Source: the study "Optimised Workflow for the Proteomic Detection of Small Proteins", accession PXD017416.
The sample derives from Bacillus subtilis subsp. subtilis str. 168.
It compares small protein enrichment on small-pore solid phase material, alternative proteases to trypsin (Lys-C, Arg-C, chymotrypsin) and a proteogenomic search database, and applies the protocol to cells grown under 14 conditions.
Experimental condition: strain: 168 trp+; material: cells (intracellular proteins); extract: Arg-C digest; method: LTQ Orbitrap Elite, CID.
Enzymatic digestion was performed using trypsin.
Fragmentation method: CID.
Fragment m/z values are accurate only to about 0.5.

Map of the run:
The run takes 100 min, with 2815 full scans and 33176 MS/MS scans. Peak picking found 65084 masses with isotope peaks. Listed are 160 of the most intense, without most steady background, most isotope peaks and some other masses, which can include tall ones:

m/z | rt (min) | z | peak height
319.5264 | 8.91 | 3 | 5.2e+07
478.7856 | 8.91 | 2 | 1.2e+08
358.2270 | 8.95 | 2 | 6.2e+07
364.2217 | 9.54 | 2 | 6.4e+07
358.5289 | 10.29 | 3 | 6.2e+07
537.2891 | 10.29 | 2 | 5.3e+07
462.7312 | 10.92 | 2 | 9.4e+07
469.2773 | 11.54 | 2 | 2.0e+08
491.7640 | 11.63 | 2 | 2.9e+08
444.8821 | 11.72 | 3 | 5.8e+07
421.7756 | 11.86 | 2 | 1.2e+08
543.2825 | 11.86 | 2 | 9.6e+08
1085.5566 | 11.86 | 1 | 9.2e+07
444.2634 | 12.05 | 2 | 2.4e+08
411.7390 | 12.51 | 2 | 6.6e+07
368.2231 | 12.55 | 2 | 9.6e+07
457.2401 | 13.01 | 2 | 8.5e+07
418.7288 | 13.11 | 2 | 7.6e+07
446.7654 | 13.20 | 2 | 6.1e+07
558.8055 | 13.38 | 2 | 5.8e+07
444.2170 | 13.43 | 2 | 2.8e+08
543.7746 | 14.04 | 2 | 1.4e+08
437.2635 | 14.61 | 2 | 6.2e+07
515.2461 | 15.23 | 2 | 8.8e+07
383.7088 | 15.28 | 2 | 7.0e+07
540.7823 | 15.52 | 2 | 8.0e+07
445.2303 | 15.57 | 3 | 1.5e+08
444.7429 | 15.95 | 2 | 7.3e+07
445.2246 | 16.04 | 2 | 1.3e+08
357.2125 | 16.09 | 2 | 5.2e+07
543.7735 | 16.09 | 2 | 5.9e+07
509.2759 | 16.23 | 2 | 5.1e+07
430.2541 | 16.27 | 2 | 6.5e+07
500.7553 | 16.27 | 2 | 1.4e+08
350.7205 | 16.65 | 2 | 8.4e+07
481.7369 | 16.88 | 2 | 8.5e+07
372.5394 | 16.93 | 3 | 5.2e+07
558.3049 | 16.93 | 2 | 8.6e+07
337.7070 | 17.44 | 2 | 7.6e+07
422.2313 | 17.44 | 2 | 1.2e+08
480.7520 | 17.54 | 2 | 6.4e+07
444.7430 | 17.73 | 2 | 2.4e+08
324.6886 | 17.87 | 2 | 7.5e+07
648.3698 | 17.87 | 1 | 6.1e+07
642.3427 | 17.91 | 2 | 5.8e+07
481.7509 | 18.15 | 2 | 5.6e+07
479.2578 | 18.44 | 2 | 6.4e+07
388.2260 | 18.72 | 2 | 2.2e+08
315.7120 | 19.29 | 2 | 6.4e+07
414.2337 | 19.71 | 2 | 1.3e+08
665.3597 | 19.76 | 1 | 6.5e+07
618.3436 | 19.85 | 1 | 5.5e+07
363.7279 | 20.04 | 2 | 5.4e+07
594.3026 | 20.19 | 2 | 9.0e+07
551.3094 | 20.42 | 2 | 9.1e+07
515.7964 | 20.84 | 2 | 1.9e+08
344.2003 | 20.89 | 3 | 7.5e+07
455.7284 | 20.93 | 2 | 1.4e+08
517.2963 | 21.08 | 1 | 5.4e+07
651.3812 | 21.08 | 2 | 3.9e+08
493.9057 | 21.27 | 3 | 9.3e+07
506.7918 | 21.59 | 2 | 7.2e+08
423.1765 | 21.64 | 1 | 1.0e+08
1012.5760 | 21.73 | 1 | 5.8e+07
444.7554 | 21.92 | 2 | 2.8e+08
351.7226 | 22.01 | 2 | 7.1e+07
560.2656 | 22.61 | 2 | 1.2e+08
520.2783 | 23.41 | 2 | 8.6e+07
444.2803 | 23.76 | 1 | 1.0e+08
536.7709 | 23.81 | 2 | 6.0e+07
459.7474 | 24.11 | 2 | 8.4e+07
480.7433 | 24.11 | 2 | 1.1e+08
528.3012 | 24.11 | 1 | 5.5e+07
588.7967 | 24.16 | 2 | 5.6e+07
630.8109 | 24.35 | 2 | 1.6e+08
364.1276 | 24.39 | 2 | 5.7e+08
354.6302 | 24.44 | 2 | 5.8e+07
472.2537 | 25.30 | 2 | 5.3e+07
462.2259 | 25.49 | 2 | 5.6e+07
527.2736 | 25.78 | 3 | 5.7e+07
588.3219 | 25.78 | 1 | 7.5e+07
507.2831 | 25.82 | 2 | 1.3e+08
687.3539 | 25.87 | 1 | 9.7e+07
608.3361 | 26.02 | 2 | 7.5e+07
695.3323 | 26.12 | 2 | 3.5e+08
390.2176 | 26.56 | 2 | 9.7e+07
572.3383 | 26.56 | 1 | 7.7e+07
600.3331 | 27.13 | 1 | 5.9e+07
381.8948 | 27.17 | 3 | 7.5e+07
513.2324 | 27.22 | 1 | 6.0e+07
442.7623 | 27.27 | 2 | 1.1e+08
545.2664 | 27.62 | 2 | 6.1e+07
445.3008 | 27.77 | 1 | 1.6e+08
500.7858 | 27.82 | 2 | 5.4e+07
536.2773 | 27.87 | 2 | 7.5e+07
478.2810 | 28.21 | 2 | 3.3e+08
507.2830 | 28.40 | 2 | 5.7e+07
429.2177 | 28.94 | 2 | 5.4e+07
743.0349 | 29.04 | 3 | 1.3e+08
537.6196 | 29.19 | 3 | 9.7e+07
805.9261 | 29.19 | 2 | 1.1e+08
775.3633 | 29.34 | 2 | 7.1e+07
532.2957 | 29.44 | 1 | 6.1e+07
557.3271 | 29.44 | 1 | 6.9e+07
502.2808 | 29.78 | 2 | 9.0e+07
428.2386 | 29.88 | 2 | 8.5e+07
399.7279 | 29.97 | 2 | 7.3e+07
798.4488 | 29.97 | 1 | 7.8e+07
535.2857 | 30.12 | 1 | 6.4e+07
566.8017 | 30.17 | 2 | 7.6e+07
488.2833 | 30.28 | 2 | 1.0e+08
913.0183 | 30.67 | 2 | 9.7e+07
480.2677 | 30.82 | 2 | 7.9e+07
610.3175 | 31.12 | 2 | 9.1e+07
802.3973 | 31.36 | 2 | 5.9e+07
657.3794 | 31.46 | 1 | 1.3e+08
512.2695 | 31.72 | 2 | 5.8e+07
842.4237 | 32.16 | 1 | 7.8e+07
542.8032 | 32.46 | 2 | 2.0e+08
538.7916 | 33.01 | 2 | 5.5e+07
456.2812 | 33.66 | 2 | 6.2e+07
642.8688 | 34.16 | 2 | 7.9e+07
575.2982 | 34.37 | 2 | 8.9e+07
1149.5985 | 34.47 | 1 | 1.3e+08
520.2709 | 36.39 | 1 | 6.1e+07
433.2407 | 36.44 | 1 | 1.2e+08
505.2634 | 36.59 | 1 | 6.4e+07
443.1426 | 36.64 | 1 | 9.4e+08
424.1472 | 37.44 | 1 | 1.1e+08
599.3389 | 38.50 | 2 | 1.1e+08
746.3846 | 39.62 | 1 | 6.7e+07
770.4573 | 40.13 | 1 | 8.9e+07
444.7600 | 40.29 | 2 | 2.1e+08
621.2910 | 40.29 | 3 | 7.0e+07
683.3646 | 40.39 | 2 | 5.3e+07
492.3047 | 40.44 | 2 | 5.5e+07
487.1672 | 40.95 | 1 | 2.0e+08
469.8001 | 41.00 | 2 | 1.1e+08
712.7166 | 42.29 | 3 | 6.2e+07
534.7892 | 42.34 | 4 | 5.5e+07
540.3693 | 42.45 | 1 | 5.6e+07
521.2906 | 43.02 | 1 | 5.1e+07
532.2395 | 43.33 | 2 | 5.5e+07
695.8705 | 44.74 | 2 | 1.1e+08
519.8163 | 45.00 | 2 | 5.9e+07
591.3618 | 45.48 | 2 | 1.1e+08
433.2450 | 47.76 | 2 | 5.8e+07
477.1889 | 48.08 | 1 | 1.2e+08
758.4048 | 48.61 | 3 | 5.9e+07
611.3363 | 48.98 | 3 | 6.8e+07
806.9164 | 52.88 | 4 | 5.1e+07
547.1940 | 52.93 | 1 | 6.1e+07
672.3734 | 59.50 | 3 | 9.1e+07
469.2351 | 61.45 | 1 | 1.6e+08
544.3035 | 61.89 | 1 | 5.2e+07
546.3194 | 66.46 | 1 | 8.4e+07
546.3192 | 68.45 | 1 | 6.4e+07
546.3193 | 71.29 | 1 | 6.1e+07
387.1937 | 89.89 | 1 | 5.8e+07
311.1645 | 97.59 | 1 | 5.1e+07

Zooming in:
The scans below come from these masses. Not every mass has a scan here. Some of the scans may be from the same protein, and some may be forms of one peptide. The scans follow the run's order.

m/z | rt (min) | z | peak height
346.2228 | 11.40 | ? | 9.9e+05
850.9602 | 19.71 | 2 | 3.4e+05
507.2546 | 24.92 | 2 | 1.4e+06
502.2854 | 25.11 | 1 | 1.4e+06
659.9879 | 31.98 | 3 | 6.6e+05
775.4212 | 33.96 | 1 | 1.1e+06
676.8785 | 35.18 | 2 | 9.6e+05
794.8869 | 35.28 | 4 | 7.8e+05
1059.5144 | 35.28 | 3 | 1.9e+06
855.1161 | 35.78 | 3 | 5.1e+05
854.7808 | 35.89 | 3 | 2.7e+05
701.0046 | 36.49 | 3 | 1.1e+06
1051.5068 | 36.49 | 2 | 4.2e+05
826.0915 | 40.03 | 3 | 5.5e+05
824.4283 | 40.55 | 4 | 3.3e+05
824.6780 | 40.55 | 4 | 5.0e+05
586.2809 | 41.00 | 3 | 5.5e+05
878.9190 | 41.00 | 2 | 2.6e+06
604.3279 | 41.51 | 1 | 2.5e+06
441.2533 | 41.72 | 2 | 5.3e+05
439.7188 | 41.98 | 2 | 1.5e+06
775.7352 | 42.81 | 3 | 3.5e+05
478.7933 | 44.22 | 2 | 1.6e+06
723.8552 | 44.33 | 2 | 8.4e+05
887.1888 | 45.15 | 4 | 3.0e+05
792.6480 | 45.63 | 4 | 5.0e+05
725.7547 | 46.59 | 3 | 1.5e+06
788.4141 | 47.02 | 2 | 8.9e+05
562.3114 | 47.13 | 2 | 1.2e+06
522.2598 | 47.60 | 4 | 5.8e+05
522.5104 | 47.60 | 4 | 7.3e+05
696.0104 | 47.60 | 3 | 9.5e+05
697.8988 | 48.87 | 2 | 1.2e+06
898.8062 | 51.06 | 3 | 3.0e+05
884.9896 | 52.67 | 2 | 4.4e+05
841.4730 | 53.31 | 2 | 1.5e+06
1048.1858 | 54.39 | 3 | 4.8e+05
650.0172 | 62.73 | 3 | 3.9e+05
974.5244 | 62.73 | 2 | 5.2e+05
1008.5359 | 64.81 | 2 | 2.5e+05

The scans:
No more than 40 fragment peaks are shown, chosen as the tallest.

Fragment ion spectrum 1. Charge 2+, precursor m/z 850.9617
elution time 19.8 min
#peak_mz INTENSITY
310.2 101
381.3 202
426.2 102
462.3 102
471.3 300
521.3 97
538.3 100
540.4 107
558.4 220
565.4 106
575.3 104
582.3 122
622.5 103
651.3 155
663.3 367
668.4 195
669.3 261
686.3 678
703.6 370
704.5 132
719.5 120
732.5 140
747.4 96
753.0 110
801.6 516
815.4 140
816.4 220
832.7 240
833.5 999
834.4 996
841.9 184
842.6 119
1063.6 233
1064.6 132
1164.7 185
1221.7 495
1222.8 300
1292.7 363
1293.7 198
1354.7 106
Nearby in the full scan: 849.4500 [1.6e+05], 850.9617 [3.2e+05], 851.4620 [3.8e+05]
Best hit: VPVIAGTGSNNTKDSIK [confident, 99%]
Interpreted peaks: a4 (381.3), y4 or b5-H2O (462.3), y14++ (703.6), y15++ (753.0), y16++ (801.6), prec-H2O++ (841.9), y10 (1063.6), y10 isotope (1064.6), y11 (1164.7), y12 (1221.7), y12 isotope (1222.8), y13 (1292.7), y13 isotope (1293.7), b14 (1354.7)

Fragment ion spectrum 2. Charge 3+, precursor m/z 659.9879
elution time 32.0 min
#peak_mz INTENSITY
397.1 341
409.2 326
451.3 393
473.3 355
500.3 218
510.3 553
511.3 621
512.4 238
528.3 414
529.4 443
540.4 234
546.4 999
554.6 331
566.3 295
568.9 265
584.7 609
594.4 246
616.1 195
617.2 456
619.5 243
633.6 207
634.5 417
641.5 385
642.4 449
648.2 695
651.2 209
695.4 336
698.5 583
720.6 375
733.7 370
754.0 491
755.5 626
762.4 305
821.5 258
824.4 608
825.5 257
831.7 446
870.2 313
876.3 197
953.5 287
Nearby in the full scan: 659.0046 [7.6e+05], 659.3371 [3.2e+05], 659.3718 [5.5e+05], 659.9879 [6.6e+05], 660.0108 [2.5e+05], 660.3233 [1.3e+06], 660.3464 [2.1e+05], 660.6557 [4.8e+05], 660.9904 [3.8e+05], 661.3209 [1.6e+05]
Best hit: EPDIQKKWEEEDIYR [confident, 99%]
Interpreted peaks: y3 (451.3), b12+++ (510.3), y12+++ (546.4), y4 (566.3), b9-H2O++ (568.9), y14+++ (617.2), b10-H2O++ (633.6), y9++ (634.5), b10++ (642.4), y5 (695.4), y10++ (698.5), y11++ (762.4), y6 (824.4), y6 isotope (825.5), y13++ (876.3), y7 (953.5)

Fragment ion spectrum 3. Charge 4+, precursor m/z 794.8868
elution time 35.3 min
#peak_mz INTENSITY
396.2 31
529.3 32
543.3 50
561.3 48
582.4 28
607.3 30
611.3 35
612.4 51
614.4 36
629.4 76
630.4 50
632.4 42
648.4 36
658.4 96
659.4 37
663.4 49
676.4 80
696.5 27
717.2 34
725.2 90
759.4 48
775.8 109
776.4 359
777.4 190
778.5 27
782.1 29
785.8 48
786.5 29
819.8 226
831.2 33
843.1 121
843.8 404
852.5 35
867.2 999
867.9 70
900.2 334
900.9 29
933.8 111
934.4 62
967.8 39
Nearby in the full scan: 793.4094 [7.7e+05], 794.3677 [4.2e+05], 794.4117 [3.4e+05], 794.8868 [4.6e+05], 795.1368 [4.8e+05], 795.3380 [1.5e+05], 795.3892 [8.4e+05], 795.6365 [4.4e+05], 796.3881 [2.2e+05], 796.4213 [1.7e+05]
Best hit: GGYTTVAAMPNTRPVPDTKEQMEWVQNR [fairly confident, 90%]
Interpreted peaks: b6-H2O (561.3), b7-H2O (632.4), y11++ (725.2), y19+++ (775.8), y20+++ or b23-H2O+++ (819.8), y21+++ (843.1), b9 (852.5), y22+++ (867.2), y23+++ (900.2), y24+++ (933.8)

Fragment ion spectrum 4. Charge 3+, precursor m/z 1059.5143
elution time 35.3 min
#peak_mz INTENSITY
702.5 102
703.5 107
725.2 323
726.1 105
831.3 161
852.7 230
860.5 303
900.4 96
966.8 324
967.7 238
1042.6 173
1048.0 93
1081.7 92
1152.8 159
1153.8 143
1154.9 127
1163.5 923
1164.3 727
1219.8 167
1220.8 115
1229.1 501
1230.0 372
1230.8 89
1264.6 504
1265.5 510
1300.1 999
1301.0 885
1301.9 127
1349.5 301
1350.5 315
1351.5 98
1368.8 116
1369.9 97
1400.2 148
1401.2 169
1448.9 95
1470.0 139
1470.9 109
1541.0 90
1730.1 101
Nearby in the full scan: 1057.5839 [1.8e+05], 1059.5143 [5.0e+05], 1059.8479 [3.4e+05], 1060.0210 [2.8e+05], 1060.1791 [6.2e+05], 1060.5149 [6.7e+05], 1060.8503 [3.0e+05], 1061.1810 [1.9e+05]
Best hit: GGYTTVAAMPNTRPVPDTKEQMEWVQNR [fairly confident, 90%]
Interpreted peaks: y5 (702.5), b8-H2O (703.5), y11++ (725.2), y6 or y13++ (831.3), y19++ (1163.5), y9 or y20-H2O++ (1219.8), y20++ (1229.1), y21++ (1264.6), y22++ (1300.1), y23++ (1349.5), y11 (1448.9)

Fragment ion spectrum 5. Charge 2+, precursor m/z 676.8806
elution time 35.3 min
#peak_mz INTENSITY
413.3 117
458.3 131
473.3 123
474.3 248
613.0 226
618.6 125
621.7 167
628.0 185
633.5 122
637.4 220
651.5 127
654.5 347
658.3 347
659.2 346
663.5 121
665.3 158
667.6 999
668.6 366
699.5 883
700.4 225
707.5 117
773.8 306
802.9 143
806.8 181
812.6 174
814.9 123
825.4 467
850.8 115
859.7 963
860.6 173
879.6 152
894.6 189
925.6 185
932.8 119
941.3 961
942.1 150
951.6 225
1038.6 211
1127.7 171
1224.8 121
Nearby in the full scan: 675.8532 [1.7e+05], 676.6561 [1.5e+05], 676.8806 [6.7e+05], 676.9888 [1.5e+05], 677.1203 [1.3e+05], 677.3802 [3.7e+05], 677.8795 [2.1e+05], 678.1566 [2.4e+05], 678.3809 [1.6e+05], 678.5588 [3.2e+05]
Best hit: not identified

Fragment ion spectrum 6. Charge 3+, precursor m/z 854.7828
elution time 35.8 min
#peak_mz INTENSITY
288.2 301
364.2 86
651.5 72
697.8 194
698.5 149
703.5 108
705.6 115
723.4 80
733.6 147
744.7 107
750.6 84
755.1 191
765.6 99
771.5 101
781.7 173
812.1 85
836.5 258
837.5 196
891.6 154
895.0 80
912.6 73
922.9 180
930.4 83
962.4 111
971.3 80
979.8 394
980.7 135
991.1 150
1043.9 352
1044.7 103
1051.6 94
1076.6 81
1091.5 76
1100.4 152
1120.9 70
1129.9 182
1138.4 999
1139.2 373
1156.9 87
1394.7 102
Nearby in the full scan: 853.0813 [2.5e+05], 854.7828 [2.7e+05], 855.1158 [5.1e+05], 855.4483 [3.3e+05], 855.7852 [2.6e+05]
Best hit: SYLIKNGWILNENGEKTQADIR [confident, 99%]
Interpreted peaks: y2 (288.2), b3 (364.2), y6 (703.5), y13++ (744.7), y20+++ (771.5), y16++ (922.9), b16++ (930.4), b8 (962.4), y17-NH3++ (971.3), y17++ (979.8), y18++ (1043.9), y19++ (1100.4), b20++ (1138.4), y20++ (1156.9)

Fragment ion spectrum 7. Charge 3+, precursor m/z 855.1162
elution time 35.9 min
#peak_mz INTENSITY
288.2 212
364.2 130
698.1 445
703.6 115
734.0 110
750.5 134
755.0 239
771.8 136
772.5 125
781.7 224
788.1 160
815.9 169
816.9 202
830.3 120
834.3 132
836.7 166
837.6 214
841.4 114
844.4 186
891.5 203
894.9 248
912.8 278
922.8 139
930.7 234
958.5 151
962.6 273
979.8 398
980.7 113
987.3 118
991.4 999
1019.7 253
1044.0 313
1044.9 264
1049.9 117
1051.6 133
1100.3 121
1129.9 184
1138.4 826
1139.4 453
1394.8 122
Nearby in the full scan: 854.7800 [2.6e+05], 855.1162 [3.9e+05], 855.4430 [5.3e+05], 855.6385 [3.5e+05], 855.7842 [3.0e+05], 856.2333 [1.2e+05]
Best hit: SYLIKNGWILNENGEKTEADIR [leaning, 80%] / SYLIKNGWILNENGEKTQADIR via the M+1 peak [doubtful, 10%]
More than one sequence is compatible with the scan.
Interpreted peaks (top candidate): y2 (288.2), b3 (364.2), y20+++ (771.8), y15++ (894.9), y16++ (922.8), b16++ (930.7), b8 (962.6), y17++ (979.8), y18++ (1044.0), b20++ (1138.4)

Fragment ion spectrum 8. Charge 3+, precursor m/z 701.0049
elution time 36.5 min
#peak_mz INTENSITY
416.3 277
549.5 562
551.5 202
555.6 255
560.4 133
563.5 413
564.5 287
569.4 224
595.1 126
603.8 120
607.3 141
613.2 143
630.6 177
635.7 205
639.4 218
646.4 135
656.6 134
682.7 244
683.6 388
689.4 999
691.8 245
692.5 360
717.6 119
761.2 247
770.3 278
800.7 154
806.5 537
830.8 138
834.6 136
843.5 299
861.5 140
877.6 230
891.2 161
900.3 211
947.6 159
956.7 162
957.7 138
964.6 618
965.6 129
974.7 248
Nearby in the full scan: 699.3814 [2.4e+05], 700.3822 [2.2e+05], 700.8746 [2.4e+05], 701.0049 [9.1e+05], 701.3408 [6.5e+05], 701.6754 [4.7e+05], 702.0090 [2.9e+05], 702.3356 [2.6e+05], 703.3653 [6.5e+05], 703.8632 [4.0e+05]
Best hit: ESKSINSDLYSANEFIQR [confident, 99%]
Interpreted peaks: y3 (416.3), b10-H2O++ (560.4), y4 (563.5), b10++ (569.4), b11++ (613.2), b12-H2O++ (639.4), y5 (692.5), b14-H2O++ (761.2), y6 (806.5), b15-H2O++ (834.6), b15++ or b8-H2O (843.5), b8 (861.5), y7 (877.6), b16-H2O++ (891.2), b16++ (900.3), y8-NH3 (947.6), y8 (964.6), y8 isotope (965.6), b9 (974.7)

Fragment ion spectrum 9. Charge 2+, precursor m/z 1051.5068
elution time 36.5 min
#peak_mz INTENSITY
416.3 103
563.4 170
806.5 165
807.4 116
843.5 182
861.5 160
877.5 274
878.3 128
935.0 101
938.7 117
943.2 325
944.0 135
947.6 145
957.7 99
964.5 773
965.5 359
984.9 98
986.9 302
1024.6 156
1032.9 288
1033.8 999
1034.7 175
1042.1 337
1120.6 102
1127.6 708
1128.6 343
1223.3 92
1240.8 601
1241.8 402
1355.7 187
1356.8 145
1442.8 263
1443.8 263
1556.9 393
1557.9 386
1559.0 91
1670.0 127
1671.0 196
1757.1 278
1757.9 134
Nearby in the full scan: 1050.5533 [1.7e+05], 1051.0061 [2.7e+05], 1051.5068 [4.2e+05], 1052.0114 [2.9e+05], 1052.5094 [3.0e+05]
Best hit: ESKSIN[Deamidated]SDLYSANEFIQR [tentative, 50%] / ESKSINSDLYSANEFIQR via the M+1 peak [doubtful, 30%] / ESKSINSDLYSAN[Deamidated]EFIQR [doubtful, 10%]
The extra dalton could be deamidation or an isotope peak.
Interpreted peaks (top candidate): y3 (416.3), y4 (563.4), y6 (806.5), y7 (877.5), y7 isotope (878.3), a9 or y8-NH3 (947.6), y8 (964.5), y8 isotope (965.5), y17++ (986.9), prec-H2O++ (1042.1), b10-H2O (1120.6), y9 (1127.6), y9 isotope (1128.6), y10 (1240.8), y10 isotope (1241.8), y11 (1355.7), y11 isotope (1356.8), y12 (1442.8), y12 isotope (1443.8), y13 (1557.9), y13 isotope (1559.0), y14 (1671.0), y15 (1757.9)

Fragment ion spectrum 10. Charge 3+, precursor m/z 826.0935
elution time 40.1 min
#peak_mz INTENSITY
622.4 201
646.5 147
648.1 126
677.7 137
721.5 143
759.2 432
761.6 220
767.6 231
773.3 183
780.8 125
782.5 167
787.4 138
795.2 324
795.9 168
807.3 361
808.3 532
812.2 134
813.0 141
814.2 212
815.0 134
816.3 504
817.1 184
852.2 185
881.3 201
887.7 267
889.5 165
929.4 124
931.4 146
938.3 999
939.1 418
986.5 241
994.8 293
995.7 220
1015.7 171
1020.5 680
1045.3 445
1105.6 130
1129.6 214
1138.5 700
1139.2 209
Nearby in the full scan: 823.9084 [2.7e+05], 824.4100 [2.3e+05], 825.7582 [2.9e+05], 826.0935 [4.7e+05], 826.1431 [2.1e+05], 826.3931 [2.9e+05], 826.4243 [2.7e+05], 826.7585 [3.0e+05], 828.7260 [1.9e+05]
Best hit: VTGETITAIGKLDATDNETVIDAK via the M+1 peak [tentative, 55%] / VTGETITAIGKLDATDN[Deamidated]ETVIDAK [doubtful, 5%]
The extra dalton could be deamidation or an isotope peak.
Interpreted peaks (top candidate): y6 or y12++ (646.5), y22+++ (759.2), b8 (773.3), y15++ (795.2), y16++ (852.2), y17++ (887.7), y8 (889.5), y18++ (938.3), y19++ (994.8), b20++ (1015.7), y20++ (1045.3), y10 (1105.6), y22++ (1138.5)

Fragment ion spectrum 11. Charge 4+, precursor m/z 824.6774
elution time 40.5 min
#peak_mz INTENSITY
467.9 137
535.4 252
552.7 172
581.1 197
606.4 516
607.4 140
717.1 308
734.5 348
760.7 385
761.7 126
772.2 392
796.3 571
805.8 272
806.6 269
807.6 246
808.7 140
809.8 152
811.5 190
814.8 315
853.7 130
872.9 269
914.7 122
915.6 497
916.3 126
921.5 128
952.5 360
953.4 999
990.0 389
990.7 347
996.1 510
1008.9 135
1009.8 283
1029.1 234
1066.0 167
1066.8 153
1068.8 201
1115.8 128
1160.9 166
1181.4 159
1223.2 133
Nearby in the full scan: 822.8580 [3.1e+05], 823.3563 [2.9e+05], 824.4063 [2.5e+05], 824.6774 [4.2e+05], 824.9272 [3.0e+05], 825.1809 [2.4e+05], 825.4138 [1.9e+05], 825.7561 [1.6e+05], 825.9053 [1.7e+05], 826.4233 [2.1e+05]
Best hit: N[Deamidated]PVQLGEKSLVILC[Carbamidomethyl]SHSGNTPETVKAAAFAR [doubtful, 25%] / NPVQ[Deamidated]LGEKSLVILC[Carbamidomethyl]SHSGNTPETVKAAAFAR [doubtful, 25%] / NPVQLGEKSLVILC[Carbamidomethyl]SHSGN[Deamidated]TPETVKAAAFAR [doubtful, 15%] / NPVQLGEKSLVILC[Carbamidomethyl]SHSGNTPETVKAAAFAR via the M+1 peak [doubtful, 10%]
Interpreted peaks (top candidate): y9++ (467.9), y5 (535.4), y11++ (581.1), y6 (606.4), y6 isotope (607.4), y14++ (717.1), y7 (734.5), y15++ (760.7), b15-H2O++ (811.5), y17++ (872.9), b26+++ (921.5), y18++ (952.5), y19++ or b19-H2O++ (1008.9), y20++ (1066.0), b20++ (1068.8), y11 (1160.9), b23-H2O++ (1223.2)

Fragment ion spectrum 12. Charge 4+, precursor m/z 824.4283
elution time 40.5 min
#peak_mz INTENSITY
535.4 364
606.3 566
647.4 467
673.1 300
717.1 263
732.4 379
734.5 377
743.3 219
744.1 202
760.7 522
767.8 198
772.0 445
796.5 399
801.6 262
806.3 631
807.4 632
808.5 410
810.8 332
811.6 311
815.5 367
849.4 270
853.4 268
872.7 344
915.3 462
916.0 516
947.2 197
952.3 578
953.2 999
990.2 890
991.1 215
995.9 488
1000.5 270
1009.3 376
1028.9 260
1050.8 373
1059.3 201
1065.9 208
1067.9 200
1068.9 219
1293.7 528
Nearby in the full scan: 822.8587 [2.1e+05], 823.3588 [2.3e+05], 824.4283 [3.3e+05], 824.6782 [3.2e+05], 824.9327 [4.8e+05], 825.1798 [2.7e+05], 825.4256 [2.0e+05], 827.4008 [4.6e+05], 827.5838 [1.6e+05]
Best hit: NPVQLGEKSLVILC[Carbamidomethyl]SHSGNTPETVKAAAFAR [confident, 99%]
Interpreted peaks: y5 (535.4), y6 (606.3), y19+++ (673.1), y14++ (717.1), y7 (734.5), y21+++ (744.1), y15++ (760.7), y23+++ or b15-H2O++ (810.8), y8-H2O (815.5), b8-NH3 (849.4), y24+++ (853.4), y17++ (872.7), y26+++ (915.3), y28+++ (995.9), y19++ (1009.3), y29+++ (1028.9), b20-H2O++ (1059.3), y20++ (1065.9), b20++ (1067.9)

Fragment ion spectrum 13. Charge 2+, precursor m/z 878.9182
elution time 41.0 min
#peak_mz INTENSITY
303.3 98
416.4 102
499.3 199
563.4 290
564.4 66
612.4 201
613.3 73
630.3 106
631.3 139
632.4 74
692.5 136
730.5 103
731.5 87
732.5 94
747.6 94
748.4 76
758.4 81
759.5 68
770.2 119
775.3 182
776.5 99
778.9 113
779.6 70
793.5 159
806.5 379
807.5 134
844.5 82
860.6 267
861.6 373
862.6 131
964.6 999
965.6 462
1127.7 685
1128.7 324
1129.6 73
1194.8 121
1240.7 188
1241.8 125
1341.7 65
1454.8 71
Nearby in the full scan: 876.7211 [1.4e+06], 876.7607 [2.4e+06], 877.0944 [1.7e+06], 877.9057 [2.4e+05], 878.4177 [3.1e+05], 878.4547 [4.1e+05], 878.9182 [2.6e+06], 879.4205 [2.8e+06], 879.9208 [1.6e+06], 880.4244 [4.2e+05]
Relative to scan 8, the neutral mass is about 344.17 Da lighter. Shared peaks include that scan's y3, y4, y5, y6 and y8. Moved by the same mass: scan 8's b9 to 630.3 (b6 here).
Best hit: SINSDLYSANEFIQR [fairly confident, 90%]
Interpreted peaks: y2 (303.3), y3 (416.4), b5-H2O (499.3), y4 (563.4), b6-H2O (612.4), b6 (630.3), y5 (692.5), y13-H2O++ (770.2), y13++ (778.9), b7 (793.5), y6 (806.5), y6 isotope (807.5), y8 (964.6), y8 isotope (965.6), y9 (1127.7), y9 isotope (1128.7), y10 (1240.7), y10 isotope (1241.8), b12 (1341.7), b13 (1454.8)

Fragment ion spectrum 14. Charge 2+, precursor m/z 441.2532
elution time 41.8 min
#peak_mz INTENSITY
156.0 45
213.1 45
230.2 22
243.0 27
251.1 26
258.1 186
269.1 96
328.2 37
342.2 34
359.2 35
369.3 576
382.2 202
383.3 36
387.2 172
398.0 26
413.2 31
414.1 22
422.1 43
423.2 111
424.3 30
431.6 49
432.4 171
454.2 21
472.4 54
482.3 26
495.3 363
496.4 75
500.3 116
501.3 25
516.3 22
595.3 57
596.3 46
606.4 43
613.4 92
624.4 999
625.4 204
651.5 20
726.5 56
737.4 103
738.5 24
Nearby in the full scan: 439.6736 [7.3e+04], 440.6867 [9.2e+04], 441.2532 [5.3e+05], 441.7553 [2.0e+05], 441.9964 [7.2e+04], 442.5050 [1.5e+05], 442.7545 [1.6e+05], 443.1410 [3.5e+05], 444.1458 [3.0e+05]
Best hit: SGIELLIH [fairly confident, 90%]
Interpreted peaks: y1 (156.0), a3 (230.2), y2-H2O (251.1), b3 (258.1), y2 (269.1), a4 (359.2), y6++ (369.3), y3 (382.2), y3 isotope (383.3), b4 (387.2), prec-H2O++ (432.4), b5-H2O (482.3), y4 (495.3), y4 isotope (496.4), b5 (500.3), b5 isotope (501.3), b6-H2O (595.3), y5-H2O (606.4), b6 (613.4), y5 (624.4), y5 isotope (625.4), b7 (726.5), y6 (737.4), y6 isotope (738.5)

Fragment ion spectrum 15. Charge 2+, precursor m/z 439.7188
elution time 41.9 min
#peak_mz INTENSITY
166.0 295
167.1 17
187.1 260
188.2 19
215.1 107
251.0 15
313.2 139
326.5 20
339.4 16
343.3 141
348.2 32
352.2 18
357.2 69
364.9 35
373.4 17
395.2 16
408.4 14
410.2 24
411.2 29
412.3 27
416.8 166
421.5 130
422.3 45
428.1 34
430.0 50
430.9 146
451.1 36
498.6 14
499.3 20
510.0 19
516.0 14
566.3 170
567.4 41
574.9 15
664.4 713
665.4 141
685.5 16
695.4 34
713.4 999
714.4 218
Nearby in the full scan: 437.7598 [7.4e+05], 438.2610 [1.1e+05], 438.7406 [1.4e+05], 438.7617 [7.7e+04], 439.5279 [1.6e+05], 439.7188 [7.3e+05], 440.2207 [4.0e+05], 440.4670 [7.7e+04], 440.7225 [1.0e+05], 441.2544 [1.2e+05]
Best hit: TIDHVFF [fairly confident, 90%]
Interpreted peaks: y1 (166.0), a2 (187.1), b2 (215.1), y2 (313.2), b6++ (357.2), y3 (412.3), prec-H2O++ (430.9), b5 (566.3), b5 isotope (567.4), y5 (664.4), y5 isotope (665.4), b6-H2O (695.4), b6 (713.4), b6 isotope (714.4)

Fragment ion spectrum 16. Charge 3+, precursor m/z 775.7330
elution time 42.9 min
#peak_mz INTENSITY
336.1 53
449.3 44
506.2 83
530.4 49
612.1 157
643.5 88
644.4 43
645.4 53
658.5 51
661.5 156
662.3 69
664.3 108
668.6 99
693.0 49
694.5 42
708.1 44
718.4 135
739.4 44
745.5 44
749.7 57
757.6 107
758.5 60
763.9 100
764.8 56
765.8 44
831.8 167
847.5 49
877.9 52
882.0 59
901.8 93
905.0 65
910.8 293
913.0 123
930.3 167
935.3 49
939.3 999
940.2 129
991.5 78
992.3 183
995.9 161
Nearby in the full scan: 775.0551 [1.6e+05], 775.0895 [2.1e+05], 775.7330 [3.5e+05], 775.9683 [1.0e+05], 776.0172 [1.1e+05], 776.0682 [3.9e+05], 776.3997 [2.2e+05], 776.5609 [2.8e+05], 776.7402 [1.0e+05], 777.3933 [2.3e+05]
Best hit: GDYLGGTVQVIPHITNELKDR [fairly confident, 90%]
Interpreted peaks: b3 (336.1), b4 (449.3), b5 (506.2), y10++ (612.1), b7 (664.3), y11++ (668.6), y12++ or y19+++ (718.4), y14++ (831.8), y15++ (882.0), y16++ (910.8), y17-H2O++ (930.3), y17++ (939.3), y18++ (995.9)

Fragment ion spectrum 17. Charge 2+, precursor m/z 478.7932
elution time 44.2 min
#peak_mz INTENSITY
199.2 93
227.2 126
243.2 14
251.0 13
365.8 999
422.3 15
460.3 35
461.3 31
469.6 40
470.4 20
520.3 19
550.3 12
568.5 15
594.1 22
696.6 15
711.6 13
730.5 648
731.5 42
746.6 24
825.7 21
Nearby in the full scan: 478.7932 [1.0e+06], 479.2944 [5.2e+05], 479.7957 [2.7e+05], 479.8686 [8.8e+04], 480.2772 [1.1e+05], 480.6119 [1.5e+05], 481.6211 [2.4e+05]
Best hit: LLPIMKEL [confident, 99%]
Interpreted peaks: a2 (199.2), b2 (227.2), y6++ (365.8), b5 (568.5), b6 (696.6), y6 (730.5), y6 isotope (731.5)

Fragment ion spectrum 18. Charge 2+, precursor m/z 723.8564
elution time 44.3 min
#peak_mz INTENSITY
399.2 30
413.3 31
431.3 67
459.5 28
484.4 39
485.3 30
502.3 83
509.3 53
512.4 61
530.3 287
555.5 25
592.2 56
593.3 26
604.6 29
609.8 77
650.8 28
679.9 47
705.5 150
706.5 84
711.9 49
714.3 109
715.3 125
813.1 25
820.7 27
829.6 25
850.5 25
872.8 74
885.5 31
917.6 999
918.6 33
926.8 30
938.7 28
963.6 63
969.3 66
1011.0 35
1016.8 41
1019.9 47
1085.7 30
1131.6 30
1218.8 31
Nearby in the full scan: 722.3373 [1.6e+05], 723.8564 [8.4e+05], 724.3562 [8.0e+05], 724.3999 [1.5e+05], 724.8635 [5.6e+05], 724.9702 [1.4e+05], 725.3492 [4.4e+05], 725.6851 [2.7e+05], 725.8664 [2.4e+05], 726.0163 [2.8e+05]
Best hit: DLSDVPDPVFSQK [confident, 99%]
Interpreted peaks: b4-H2O (413.3), b4 (431.3), y8++ (459.5), a5 (502.3), y4 (509.3), b5-H2O (512.4), b5 (530.3), y6 (705.5), y6 isotope (706.5), prec-H2O++ (715.3), y8 (917.6), y8 isotope (918.6), b9 (938.7), y9 (1016.8), b10 (1085.7), y10 (1131.6), y11 (1218.8)

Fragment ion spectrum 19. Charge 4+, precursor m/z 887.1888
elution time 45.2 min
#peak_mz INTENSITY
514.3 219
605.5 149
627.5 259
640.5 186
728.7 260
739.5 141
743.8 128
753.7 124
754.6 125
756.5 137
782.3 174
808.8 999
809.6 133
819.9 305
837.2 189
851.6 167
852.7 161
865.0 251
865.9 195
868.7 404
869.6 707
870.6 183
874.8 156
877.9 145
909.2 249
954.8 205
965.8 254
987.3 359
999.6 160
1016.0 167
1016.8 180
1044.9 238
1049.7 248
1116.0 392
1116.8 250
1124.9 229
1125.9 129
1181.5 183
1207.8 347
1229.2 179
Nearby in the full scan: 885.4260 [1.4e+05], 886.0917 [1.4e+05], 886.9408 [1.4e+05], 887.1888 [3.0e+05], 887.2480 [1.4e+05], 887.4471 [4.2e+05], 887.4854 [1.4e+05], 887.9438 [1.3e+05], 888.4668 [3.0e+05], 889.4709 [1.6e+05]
Best hit: VTAEVSPHHLLLC[Carbamidomethyl]DEDIPGLDTNYKMN[Deamidated]PPLR [tentative, 40%] / VTAEVSPHHLLLC[Carbamidomethyl]DEDIPGLDTN[Deamidated]YKMNPPLR [doubtful, 25%]
The peaks do not settle the modification site.
Interpreted peaks (top candidate): b15++ (851.6), b16++ or y23+++ (909.2), b17++ (965.8), y25+++ or y17++ (987.3), y18++ (1044.9), y29+++ or y19-H2O++ (1116.0), y19++ or b30+++ (1124.9), y20++ (1181.5)

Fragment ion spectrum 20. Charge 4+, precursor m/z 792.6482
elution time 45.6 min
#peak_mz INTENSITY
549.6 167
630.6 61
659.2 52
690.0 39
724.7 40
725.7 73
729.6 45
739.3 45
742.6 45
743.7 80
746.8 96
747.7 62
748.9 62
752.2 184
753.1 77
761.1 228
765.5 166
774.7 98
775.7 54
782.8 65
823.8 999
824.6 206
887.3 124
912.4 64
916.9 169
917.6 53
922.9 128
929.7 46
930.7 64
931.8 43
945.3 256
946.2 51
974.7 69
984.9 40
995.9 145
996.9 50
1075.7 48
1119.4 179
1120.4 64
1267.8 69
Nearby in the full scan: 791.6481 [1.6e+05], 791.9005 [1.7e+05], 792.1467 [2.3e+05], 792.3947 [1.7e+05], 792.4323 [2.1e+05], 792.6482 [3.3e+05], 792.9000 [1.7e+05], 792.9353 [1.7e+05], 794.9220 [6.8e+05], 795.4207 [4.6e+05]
Best hit: GKNTPFN[Deamidated]GISC[Carbamidomethyl]TGWPVATIAAGKLAYEEGR via the M+1 peak [tentative, 55%] / GKNTPFNGISC[Carbamidomethyl]TGWPVATIAAGKLAYEEGR via the M+2 peak [doubtful, 20%] / GKN[Deamidated]TPFNGISC[Carbamidomethyl]TGWPVATIAAGKLAYEEGR via the M+1 peak [doubtful, 10%]
The extra dalton could be deamidation or an isotope peak.
Interpreted peaks (top candidate): y16+++ (549.6), y13++ (690.0), y21+++ (746.8), y15++ (774.7), y16++ (823.8), b9-H2O (912.4), y17++ or y26-H2O+++ (916.9), y26+++ (922.9), y18++ or b18++ (945.3), y19++ (995.9), y21++ (1119.4)

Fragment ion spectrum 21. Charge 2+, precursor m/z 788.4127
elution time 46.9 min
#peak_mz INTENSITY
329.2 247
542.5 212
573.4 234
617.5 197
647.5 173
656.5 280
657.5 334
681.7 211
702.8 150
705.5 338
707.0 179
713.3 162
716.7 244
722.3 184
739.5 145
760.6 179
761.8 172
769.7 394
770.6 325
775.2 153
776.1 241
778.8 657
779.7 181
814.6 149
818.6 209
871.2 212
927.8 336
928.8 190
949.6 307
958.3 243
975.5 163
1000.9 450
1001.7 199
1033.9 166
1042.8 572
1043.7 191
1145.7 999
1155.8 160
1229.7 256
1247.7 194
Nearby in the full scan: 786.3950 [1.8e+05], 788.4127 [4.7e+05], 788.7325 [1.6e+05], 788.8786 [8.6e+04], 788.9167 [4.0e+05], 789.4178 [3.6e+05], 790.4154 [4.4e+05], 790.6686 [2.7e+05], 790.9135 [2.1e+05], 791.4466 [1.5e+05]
Best hit: ETSLPVMLYNVPGR [fairly confident, 90%]
Interpreted peaks: y3 (329.2), y5 (542.5), y10++ (573.4), y6 (705.5), y7 (818.6), y8 (949.6), y10 (1145.7), b11-H2O (1229.7), b11 (1247.7)

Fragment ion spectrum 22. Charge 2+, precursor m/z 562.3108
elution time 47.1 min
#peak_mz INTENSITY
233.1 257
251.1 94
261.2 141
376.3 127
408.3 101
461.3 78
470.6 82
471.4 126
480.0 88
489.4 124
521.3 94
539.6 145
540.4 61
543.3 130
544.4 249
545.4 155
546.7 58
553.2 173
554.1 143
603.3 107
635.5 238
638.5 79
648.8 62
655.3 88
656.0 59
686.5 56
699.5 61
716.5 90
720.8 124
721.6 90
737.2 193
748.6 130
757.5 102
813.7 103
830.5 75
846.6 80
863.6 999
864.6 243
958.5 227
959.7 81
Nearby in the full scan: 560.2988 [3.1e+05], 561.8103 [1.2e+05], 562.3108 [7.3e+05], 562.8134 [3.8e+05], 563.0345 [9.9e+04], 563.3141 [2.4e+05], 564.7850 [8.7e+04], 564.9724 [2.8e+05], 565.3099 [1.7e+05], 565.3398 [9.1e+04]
Best hit: FIDINLNKF [confident, 99%]
Interpreted peaks: a2 (233.1), b2 (261.2), b3 (376.3), y3 (408.3), a4 (461.3), b4-H2O (471.4), b8++ or y8-H2O++ (480.0), b4 (489.4), y4 (521.3), prec-H2O++ (553.2), b5 (603.3), y5 (635.5), b6-NH3 (699.5), b6 (716.5), y6 (748.6), b7 (830.5), y7-NH3 (846.6), y7 (863.6), y7 isotope (864.6), b8 (958.5), b8 isotope (959.7)

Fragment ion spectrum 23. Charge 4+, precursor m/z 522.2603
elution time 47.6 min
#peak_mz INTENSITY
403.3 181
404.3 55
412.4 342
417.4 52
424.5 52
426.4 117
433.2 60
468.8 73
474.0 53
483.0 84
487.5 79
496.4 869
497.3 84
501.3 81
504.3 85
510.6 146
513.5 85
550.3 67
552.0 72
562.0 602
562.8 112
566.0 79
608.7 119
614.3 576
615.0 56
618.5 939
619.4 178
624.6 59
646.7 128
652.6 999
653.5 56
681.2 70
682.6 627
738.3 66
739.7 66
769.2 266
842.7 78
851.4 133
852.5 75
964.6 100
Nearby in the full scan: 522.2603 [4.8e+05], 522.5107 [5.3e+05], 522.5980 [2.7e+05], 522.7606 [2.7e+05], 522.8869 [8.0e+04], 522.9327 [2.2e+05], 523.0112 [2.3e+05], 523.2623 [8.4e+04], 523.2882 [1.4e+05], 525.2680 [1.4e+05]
Best hit: MDFKDTLLMPKTDFPMR [confident, 99%]
Interpreted peaks: y3 (403.3), y3 isotope (404.3), b7++ (426.4), b8++ (483.0), y8++ (496.4), b4-H2O (504.3), y4 (550.3), y9++ (562.0), y15+++ (614.3), y10++ (618.5), y16+++ (652.6), b6 (738.3), b13++ (769.2), b14++ (842.7), b7 (851.4), b7 isotope (852.5), b8 (964.6)

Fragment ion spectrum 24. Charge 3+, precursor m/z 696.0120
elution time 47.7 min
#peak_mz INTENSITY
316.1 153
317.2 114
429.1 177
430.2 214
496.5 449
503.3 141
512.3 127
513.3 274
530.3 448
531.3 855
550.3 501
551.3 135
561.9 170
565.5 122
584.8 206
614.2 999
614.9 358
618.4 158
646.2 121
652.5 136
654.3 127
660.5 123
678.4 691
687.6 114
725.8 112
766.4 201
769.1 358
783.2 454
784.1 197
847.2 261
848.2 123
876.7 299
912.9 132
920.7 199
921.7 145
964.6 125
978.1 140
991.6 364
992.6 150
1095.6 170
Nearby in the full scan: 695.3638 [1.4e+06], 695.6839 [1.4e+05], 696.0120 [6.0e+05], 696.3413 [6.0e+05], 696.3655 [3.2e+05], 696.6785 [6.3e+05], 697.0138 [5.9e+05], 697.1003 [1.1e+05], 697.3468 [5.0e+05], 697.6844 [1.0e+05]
The same neutral mass as scan 23, at another charge and at about the same time. Recurring here: scan 23's b8, b13++, y4, y8++, y9++, y10++ and y15+++.
Best hit: MDFKDTLLMPKTDFPMR [confident, 99%]
Interpreted peaks: y8++ (496.5), b13+++ (513.3), y4 (550.3), y4 isotope (551.3), y9++ (561.9), y15+++ (614.2), y10++ (618.4), y12++ (725.8), y6 (766.4), b13++ (769.1), y13++ (783.2), y14++ (847.2), y15++ (920.7), b8 (964.6), y16++ (978.1), y8 (991.6), y8 isotope (992.6), b9 (1095.6)

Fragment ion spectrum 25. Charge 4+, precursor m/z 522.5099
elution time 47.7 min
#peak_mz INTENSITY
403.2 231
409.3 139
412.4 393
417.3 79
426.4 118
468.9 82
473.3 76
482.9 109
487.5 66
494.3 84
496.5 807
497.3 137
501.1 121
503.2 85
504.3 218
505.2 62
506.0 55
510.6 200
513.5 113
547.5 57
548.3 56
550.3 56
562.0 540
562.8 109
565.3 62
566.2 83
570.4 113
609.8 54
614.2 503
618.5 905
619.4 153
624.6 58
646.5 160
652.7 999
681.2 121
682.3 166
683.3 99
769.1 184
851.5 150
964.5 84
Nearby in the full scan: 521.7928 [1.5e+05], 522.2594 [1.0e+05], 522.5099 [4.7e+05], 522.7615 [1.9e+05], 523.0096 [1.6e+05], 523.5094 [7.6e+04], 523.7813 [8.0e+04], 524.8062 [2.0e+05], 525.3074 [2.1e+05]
Best hit: MDFKDTLLMPKTDFPMR via the M+1 peak [confident, 99%]
Interpreted peaks: y3 (403.2), b7++ (426.4), b8++ (482.9), y8-H2O++ (487.5), y8++ (496.5), b4-H2O (504.3), y4 (550.3), y9++ (562.0), y14+++ (565.3), y15+++ (614.2), y10++ (618.5), y16+++ (652.7), b13++ (769.1), b7 (851.5), b8 (964.5)

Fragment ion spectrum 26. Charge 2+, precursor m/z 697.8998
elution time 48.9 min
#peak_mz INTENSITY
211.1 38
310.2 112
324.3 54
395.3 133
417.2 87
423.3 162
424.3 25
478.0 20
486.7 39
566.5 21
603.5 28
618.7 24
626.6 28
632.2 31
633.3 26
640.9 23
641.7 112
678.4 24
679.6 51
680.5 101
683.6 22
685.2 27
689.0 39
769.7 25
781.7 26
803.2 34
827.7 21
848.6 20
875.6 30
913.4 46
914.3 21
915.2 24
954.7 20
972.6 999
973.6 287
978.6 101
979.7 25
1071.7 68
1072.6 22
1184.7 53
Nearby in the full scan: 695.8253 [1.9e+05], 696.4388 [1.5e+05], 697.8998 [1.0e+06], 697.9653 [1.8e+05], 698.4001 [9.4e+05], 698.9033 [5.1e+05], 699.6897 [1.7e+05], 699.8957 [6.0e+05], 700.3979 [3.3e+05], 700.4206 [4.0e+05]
Best hit: LPLVPLTEDERL [confident, 99%]
Interpreted peaks: b2 (211.1), b3 (324.3), a4 (395.3), y3 (417.2), b4 (423.3), b4 isotope (424.3), y11++ (641.7), prec-H2O++ (689.0), y7 (875.6), y8-H2O (954.7), y8 (972.6), y8 isotope (973.6), b9 (978.6), b9 isotope (979.7), y9 (1071.7), y9 isotope (1072.6), y10 (1184.7)

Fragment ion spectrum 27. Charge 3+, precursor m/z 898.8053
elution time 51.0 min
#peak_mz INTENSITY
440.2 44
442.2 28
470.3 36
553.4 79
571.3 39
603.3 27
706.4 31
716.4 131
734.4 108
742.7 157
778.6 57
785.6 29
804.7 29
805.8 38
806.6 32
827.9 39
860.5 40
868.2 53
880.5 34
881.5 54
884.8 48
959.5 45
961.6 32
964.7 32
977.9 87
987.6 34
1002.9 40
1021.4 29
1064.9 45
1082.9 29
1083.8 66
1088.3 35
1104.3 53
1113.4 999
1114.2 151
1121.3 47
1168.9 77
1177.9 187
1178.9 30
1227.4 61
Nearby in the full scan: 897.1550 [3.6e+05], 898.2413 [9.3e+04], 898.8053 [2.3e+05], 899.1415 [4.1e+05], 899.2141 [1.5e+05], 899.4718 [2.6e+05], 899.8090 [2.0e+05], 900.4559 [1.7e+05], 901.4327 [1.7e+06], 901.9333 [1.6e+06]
Best hit: GIAVEPSSGEIVSPAEGEVIQIFHTK [fairly confident, 90%]
Interpreted peaks: b5 (470.3), y21+++ (742.7), y14++ (778.6), y15++ (827.9), b20++ (961.6), y18++ (977.9), y21++ (1113.4), y22++ (1177.9), y23++ (1227.4)

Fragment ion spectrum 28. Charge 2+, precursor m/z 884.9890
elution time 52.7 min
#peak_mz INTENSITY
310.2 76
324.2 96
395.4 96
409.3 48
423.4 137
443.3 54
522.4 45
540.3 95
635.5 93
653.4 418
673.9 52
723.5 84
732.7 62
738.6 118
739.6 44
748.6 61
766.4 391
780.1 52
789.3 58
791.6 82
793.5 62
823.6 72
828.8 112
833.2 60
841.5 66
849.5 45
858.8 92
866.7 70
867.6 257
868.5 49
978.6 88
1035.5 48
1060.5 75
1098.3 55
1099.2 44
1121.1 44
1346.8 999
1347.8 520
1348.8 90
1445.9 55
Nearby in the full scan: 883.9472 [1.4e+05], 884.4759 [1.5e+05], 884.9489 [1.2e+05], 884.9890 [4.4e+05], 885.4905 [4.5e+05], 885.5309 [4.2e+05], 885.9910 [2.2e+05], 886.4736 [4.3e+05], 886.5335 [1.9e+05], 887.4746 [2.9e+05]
Against scan 26, the neutral mass is about 374.18 Da heavier. Shared peaks include that scan's b3, b4 and b9. Moved by the same mass, divided by the ion's charge: that scan's y3 to 791.6 (y7 here), y8 to 1346.8 (y12 here), y11++ to 828.8 (y15++ here).
Best hit: LPLVPLTEDERLSLSS [confident, 99%]
Interpreted peaks: b3 (324.2), a4 (395.4), b4 (423.4), y12++ (673.9), y13++ (723.5), b13++ (732.7), y7 (791.6), y15++ (828.8), b9 (978.6), y9 (1035.5), y12 (1346.8), y12 isotope (1347.8)

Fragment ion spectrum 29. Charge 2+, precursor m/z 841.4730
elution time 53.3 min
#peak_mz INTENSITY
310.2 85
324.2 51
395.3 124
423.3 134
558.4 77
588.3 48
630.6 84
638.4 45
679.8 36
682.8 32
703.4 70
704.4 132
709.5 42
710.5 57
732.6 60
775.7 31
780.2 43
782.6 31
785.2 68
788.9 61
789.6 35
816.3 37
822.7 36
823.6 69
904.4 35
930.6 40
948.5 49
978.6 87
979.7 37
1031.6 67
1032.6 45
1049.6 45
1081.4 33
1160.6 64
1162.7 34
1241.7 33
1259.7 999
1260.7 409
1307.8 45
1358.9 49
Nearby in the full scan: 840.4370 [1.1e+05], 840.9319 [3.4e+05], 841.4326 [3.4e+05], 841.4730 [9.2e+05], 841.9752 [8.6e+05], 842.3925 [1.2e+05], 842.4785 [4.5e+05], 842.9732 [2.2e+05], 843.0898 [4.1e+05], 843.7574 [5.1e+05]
Compared with scan 28, this peptide measures about 87.03 Da lighter. The peaks in common include that scan's b3, b4 and b9. Moved by the same mass, divided by the ion's charge: scan 28's y7 to 704.4 (y6 here), y9 to 948.5 (y8 here), y12 to 1259.7 (y11 here), y12++ to 630.6 (y11++ here), y15++ to 785.2 (y14++ here).
Best hit: LPLVPLTEDERLSLS [confident, 99%]
Interpreted peaks: b3 (324.2), a4 (395.3), b4 (423.3), y5-NH3 (558.4), y11++ (630.6), y6 (704.4), y14++ (785.2), y8-H2O (930.6), y8 (948.5), b9 (978.6), b9 isotope (979.7), y9-H2O (1031.6), y9 (1049.6), y10 (1162.7), y11-H2O (1241.7), y11 (1259.7), y11 isotope (1260.7)

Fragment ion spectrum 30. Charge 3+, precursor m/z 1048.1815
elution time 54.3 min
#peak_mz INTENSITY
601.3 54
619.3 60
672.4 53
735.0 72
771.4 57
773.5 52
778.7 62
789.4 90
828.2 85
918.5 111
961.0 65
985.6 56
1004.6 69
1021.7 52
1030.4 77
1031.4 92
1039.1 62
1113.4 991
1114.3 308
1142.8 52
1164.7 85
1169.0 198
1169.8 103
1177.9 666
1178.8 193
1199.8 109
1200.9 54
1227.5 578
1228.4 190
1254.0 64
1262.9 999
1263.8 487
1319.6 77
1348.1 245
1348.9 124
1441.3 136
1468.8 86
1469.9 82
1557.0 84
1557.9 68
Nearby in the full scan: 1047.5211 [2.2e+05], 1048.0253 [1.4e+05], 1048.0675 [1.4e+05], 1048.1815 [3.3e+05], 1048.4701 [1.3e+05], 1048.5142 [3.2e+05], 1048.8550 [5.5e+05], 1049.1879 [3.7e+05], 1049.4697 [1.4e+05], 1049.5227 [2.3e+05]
Relative to scan 27, this peptide measures about 448.13 Da heavier. Recurring here: scan 27's y14++, y15++, y21++, y22++ and y23++. Shifted by that mass: scan 27's b5 to 918.5 (b9 here).
Best hit: MMGEGIAVEPSSGEIVSPAEGEVIQIFHTK [fairly confident, 90%]
Interpreted peaks: b6-H2O (601.3), b6 (619.3), b7-H2O (672.4), y13++ (735.0), b8-H2O (771.4), y6 (773.5), y14++ (778.7), b8 (789.4), y15++ (828.2), b9 (918.5), y28+++ (961.0), y8 (985.6), y21++ (1113.4), y22-H2O++ or y22-NH3++ (1169.0), y22++ (1177.9), y23++ (1227.5), y24++ (1262.9), y25++ (1319.6), y26++ (1348.1), y13 (1468.8), y13 isotope (1469.9)

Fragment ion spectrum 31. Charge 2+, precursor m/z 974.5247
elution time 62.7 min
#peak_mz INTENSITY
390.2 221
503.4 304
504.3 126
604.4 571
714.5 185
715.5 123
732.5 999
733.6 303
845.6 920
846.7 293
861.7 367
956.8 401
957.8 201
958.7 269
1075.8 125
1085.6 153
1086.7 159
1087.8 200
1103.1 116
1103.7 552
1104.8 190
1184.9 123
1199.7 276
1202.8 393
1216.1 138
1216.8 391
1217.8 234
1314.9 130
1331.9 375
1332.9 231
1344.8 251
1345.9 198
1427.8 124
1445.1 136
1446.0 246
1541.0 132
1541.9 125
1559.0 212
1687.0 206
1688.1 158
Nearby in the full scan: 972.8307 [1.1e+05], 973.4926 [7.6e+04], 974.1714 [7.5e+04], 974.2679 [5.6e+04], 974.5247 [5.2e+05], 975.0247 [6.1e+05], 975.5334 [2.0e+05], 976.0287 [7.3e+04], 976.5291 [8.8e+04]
Best hit: LIYNLEDEIIQTLQSR [confident, 99%]
Interpreted peaks: y3 or b3 (390.2), y4 (503.4), y5 (604.4), y6 (732.5), y6 isotope (733.6), y7 (845.6), y7 isotope (846.7), b7 or y14++ (861.7), y8 (958.7), a9 (1075.8), b9-H2O (1085.6), b9-NH3 (1086.7), y9 (1087.8), b9 (1103.7), b9 isotope (1104.8), y10-H2O (1184.9), b10-NH3 (1199.7), y10 (1202.8), b10 (1216.8), b10 isotope (1217.8), y11-NH3 (1314.9), y11 (1331.9), y11 isotope (1332.9), b11 (1344.8), b11 isotope (1345.9), b12-H2O or y12-NH3 (1427.8), y12 (1445.1), b12 (1446.0), b13-H2O or y13-H2O (1541.0), y13 or b13 (1559.0), b14 (1687.0), b14 isotope (1688.1)

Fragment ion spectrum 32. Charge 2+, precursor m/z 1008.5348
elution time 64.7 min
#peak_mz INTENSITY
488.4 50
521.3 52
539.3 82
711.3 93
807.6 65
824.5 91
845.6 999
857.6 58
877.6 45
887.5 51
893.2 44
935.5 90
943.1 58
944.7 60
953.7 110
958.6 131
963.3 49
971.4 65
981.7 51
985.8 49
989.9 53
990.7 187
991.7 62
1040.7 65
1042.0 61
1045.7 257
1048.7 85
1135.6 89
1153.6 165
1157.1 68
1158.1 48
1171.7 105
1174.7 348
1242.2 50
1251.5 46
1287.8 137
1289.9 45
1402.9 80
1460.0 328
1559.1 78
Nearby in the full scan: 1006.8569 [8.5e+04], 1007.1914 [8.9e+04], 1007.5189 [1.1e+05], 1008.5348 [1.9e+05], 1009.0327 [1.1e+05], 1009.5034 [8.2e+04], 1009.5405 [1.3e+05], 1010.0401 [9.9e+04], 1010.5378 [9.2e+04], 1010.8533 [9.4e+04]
Best hit: EIGGTVGDIESLPFLEAIR [confident, 99%]
Interpreted peaks: y4 (488.4), b6-H2O (539.3), b8-H2O (711.3), b9-H2O (824.5), y7 (845.6), y17++ (887.5), b10-H2O (953.7), y8 (958.6), b10 (971.4), b11-H2O (1040.7), y9 (1045.7), b12-H2O (1153.6), b12 (1171.7), y10 (1174.7), y11 (1287.8), y12 (1402.9), y13 (1460.0)

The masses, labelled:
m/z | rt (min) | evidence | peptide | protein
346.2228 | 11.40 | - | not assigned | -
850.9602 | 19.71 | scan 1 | VPVIAGTGSNNTKDSIK | dapA
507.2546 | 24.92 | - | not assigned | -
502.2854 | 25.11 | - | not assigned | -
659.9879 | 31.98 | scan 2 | EPDIQKKWEEEDIYR | ileS
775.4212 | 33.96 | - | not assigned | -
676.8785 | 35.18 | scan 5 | not assigned | -
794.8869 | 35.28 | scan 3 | GGYTTVAAMPNTRPVPDTKEQMEWVQNR | pyrC
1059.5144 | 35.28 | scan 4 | GGYTTVAAMPNTRPVPDTKEQMEWVQNR | pyrC
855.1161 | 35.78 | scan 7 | SYLIKNGWILNENGEKTEADIR (uncertain) | pyrC (or a close relative), if the peptide is right
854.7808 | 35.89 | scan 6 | SYLIKNGWILNENGEKTQADIR | pyrC
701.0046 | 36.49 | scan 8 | ESKSINSDLYSANEFIQR | frlB
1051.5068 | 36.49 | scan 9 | ESKSIN[Deamidated]SDLYSANEFIQR (uncertain) | frlB
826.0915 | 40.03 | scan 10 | VTGETITAIGKLDATDNETVIDAK via the M+1 peak (uncertain) | pyrC, if the peptide is right
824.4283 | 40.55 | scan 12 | NPVQLGEKSLVILC[Carbamidomethyl]SHSGNTPETVKAAAFAR | frlB
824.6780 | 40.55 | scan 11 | N[Deamidated]PVQLGEKSLVILC[Carbamidomethyl]SHSGNTPETVKAAAFAR (only a guess) | frlB, if the peptide is right
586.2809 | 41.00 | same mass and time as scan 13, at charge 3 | SINSDLYSANEFIQR | frlB
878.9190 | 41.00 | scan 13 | SINSDLYSANEFIQR | frlB
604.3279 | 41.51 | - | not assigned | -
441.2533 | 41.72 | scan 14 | SGIELLIH | ptsA
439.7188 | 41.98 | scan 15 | TIDHVFF | frlB
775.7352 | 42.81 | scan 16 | GDYLGGTVQVIPHITNELKDR | pyrG
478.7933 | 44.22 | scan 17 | LLPIMKEL | dapA
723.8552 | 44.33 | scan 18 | DLSDVPDPVFSQK | ptsA
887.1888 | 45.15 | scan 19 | VTAEVSPHHLLLC[Carbamidomethyl]DEDIPGLDTNYKMN[Deamidated]PPLR (only a guess) | pyrC, if the peptide is right
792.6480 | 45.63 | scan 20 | GKNTPFN[Deamidated]GISC[Carbamidomethyl]TGWPVATIAAGKLAYEEGR via the M+1 peak (uncertain) | pyrC
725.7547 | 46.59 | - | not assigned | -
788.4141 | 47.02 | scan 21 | ETSLPVMLYNVPGR | dapA
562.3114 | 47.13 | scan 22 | FIDINLNKF | pyrG
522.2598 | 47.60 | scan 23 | MDFKDTLLMPKTDFPMR | ileS
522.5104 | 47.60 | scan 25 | MDFKDTLLMPKTDFPMR via the M+1 peak | ileS
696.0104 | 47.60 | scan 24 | MDFKDTLLMPKTDFPMR | ileS
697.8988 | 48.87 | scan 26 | LPLVPLTEDERL | dapA
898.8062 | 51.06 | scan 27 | GIAVEPSSGEIVSPAEGEVIQIFHTK | ptsA
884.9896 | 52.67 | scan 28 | LPLVPLTEDERLSLSS | dapA
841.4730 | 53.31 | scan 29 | LPLVPLTEDERLSLS | dapA
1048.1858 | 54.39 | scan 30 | MMGEGIAVEPSSGEIVSPAEGEVIQIFHTK | ptsA
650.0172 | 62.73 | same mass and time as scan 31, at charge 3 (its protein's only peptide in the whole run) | LIYNLEDEIIQTLQSR | yueB (rests on one peptide)
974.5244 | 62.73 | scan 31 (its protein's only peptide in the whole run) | LIYNLEDEIIQTLQSR | yueB (rests on one peptide)
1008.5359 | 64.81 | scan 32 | EIGGTVGDIESLPFLEAIR | pyrG

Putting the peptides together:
- Scans 1, 17, 21, 26, 28 and 29: 6 peptides of 4-hydroxy-tetrahydrodipicolinate synthase (dapA, Q04796). These scans cover residues 72-88, 126-139, 238-245 and 270-285 of its 290 residues.
- Scans 2, 23, 24 and 25: 2 peptides of Isoleucine--tRNA ligase (ileS, Q45477). These scans cover residues 1-17 and 24-38 of its 921 residues.
- Scans 3, 4, 6 and 20: 3 peptides of Dihydroorotase (pyrC, P25995). These scans cover residues 2-23, 83-110 and 396-425 of its 428 residues. Scans 7, 10 and 19 may belong here too.
- Scans 8, 9, 12, 13 and 15: 4 peptides of Fructosamine deglycase FrlB (frlB, O32157). These scans cover residues 23-29 and 49-97 of its 328 residues. Scan 11 may belong here too.
- Scans 14, 18, 27 and 30: 4 peptides of Phosphotransferase enzyme IIA component PtsA (ptsA, P50829). These scans cover residues 30-72 and 81-88 of its 168 residues.
- Scans 16, 22 and 32: 3 peptides of CTP synthase (pyrG, P13242). These scans cover residues 78-86, 105-125 and 141-159 of its 535 residues.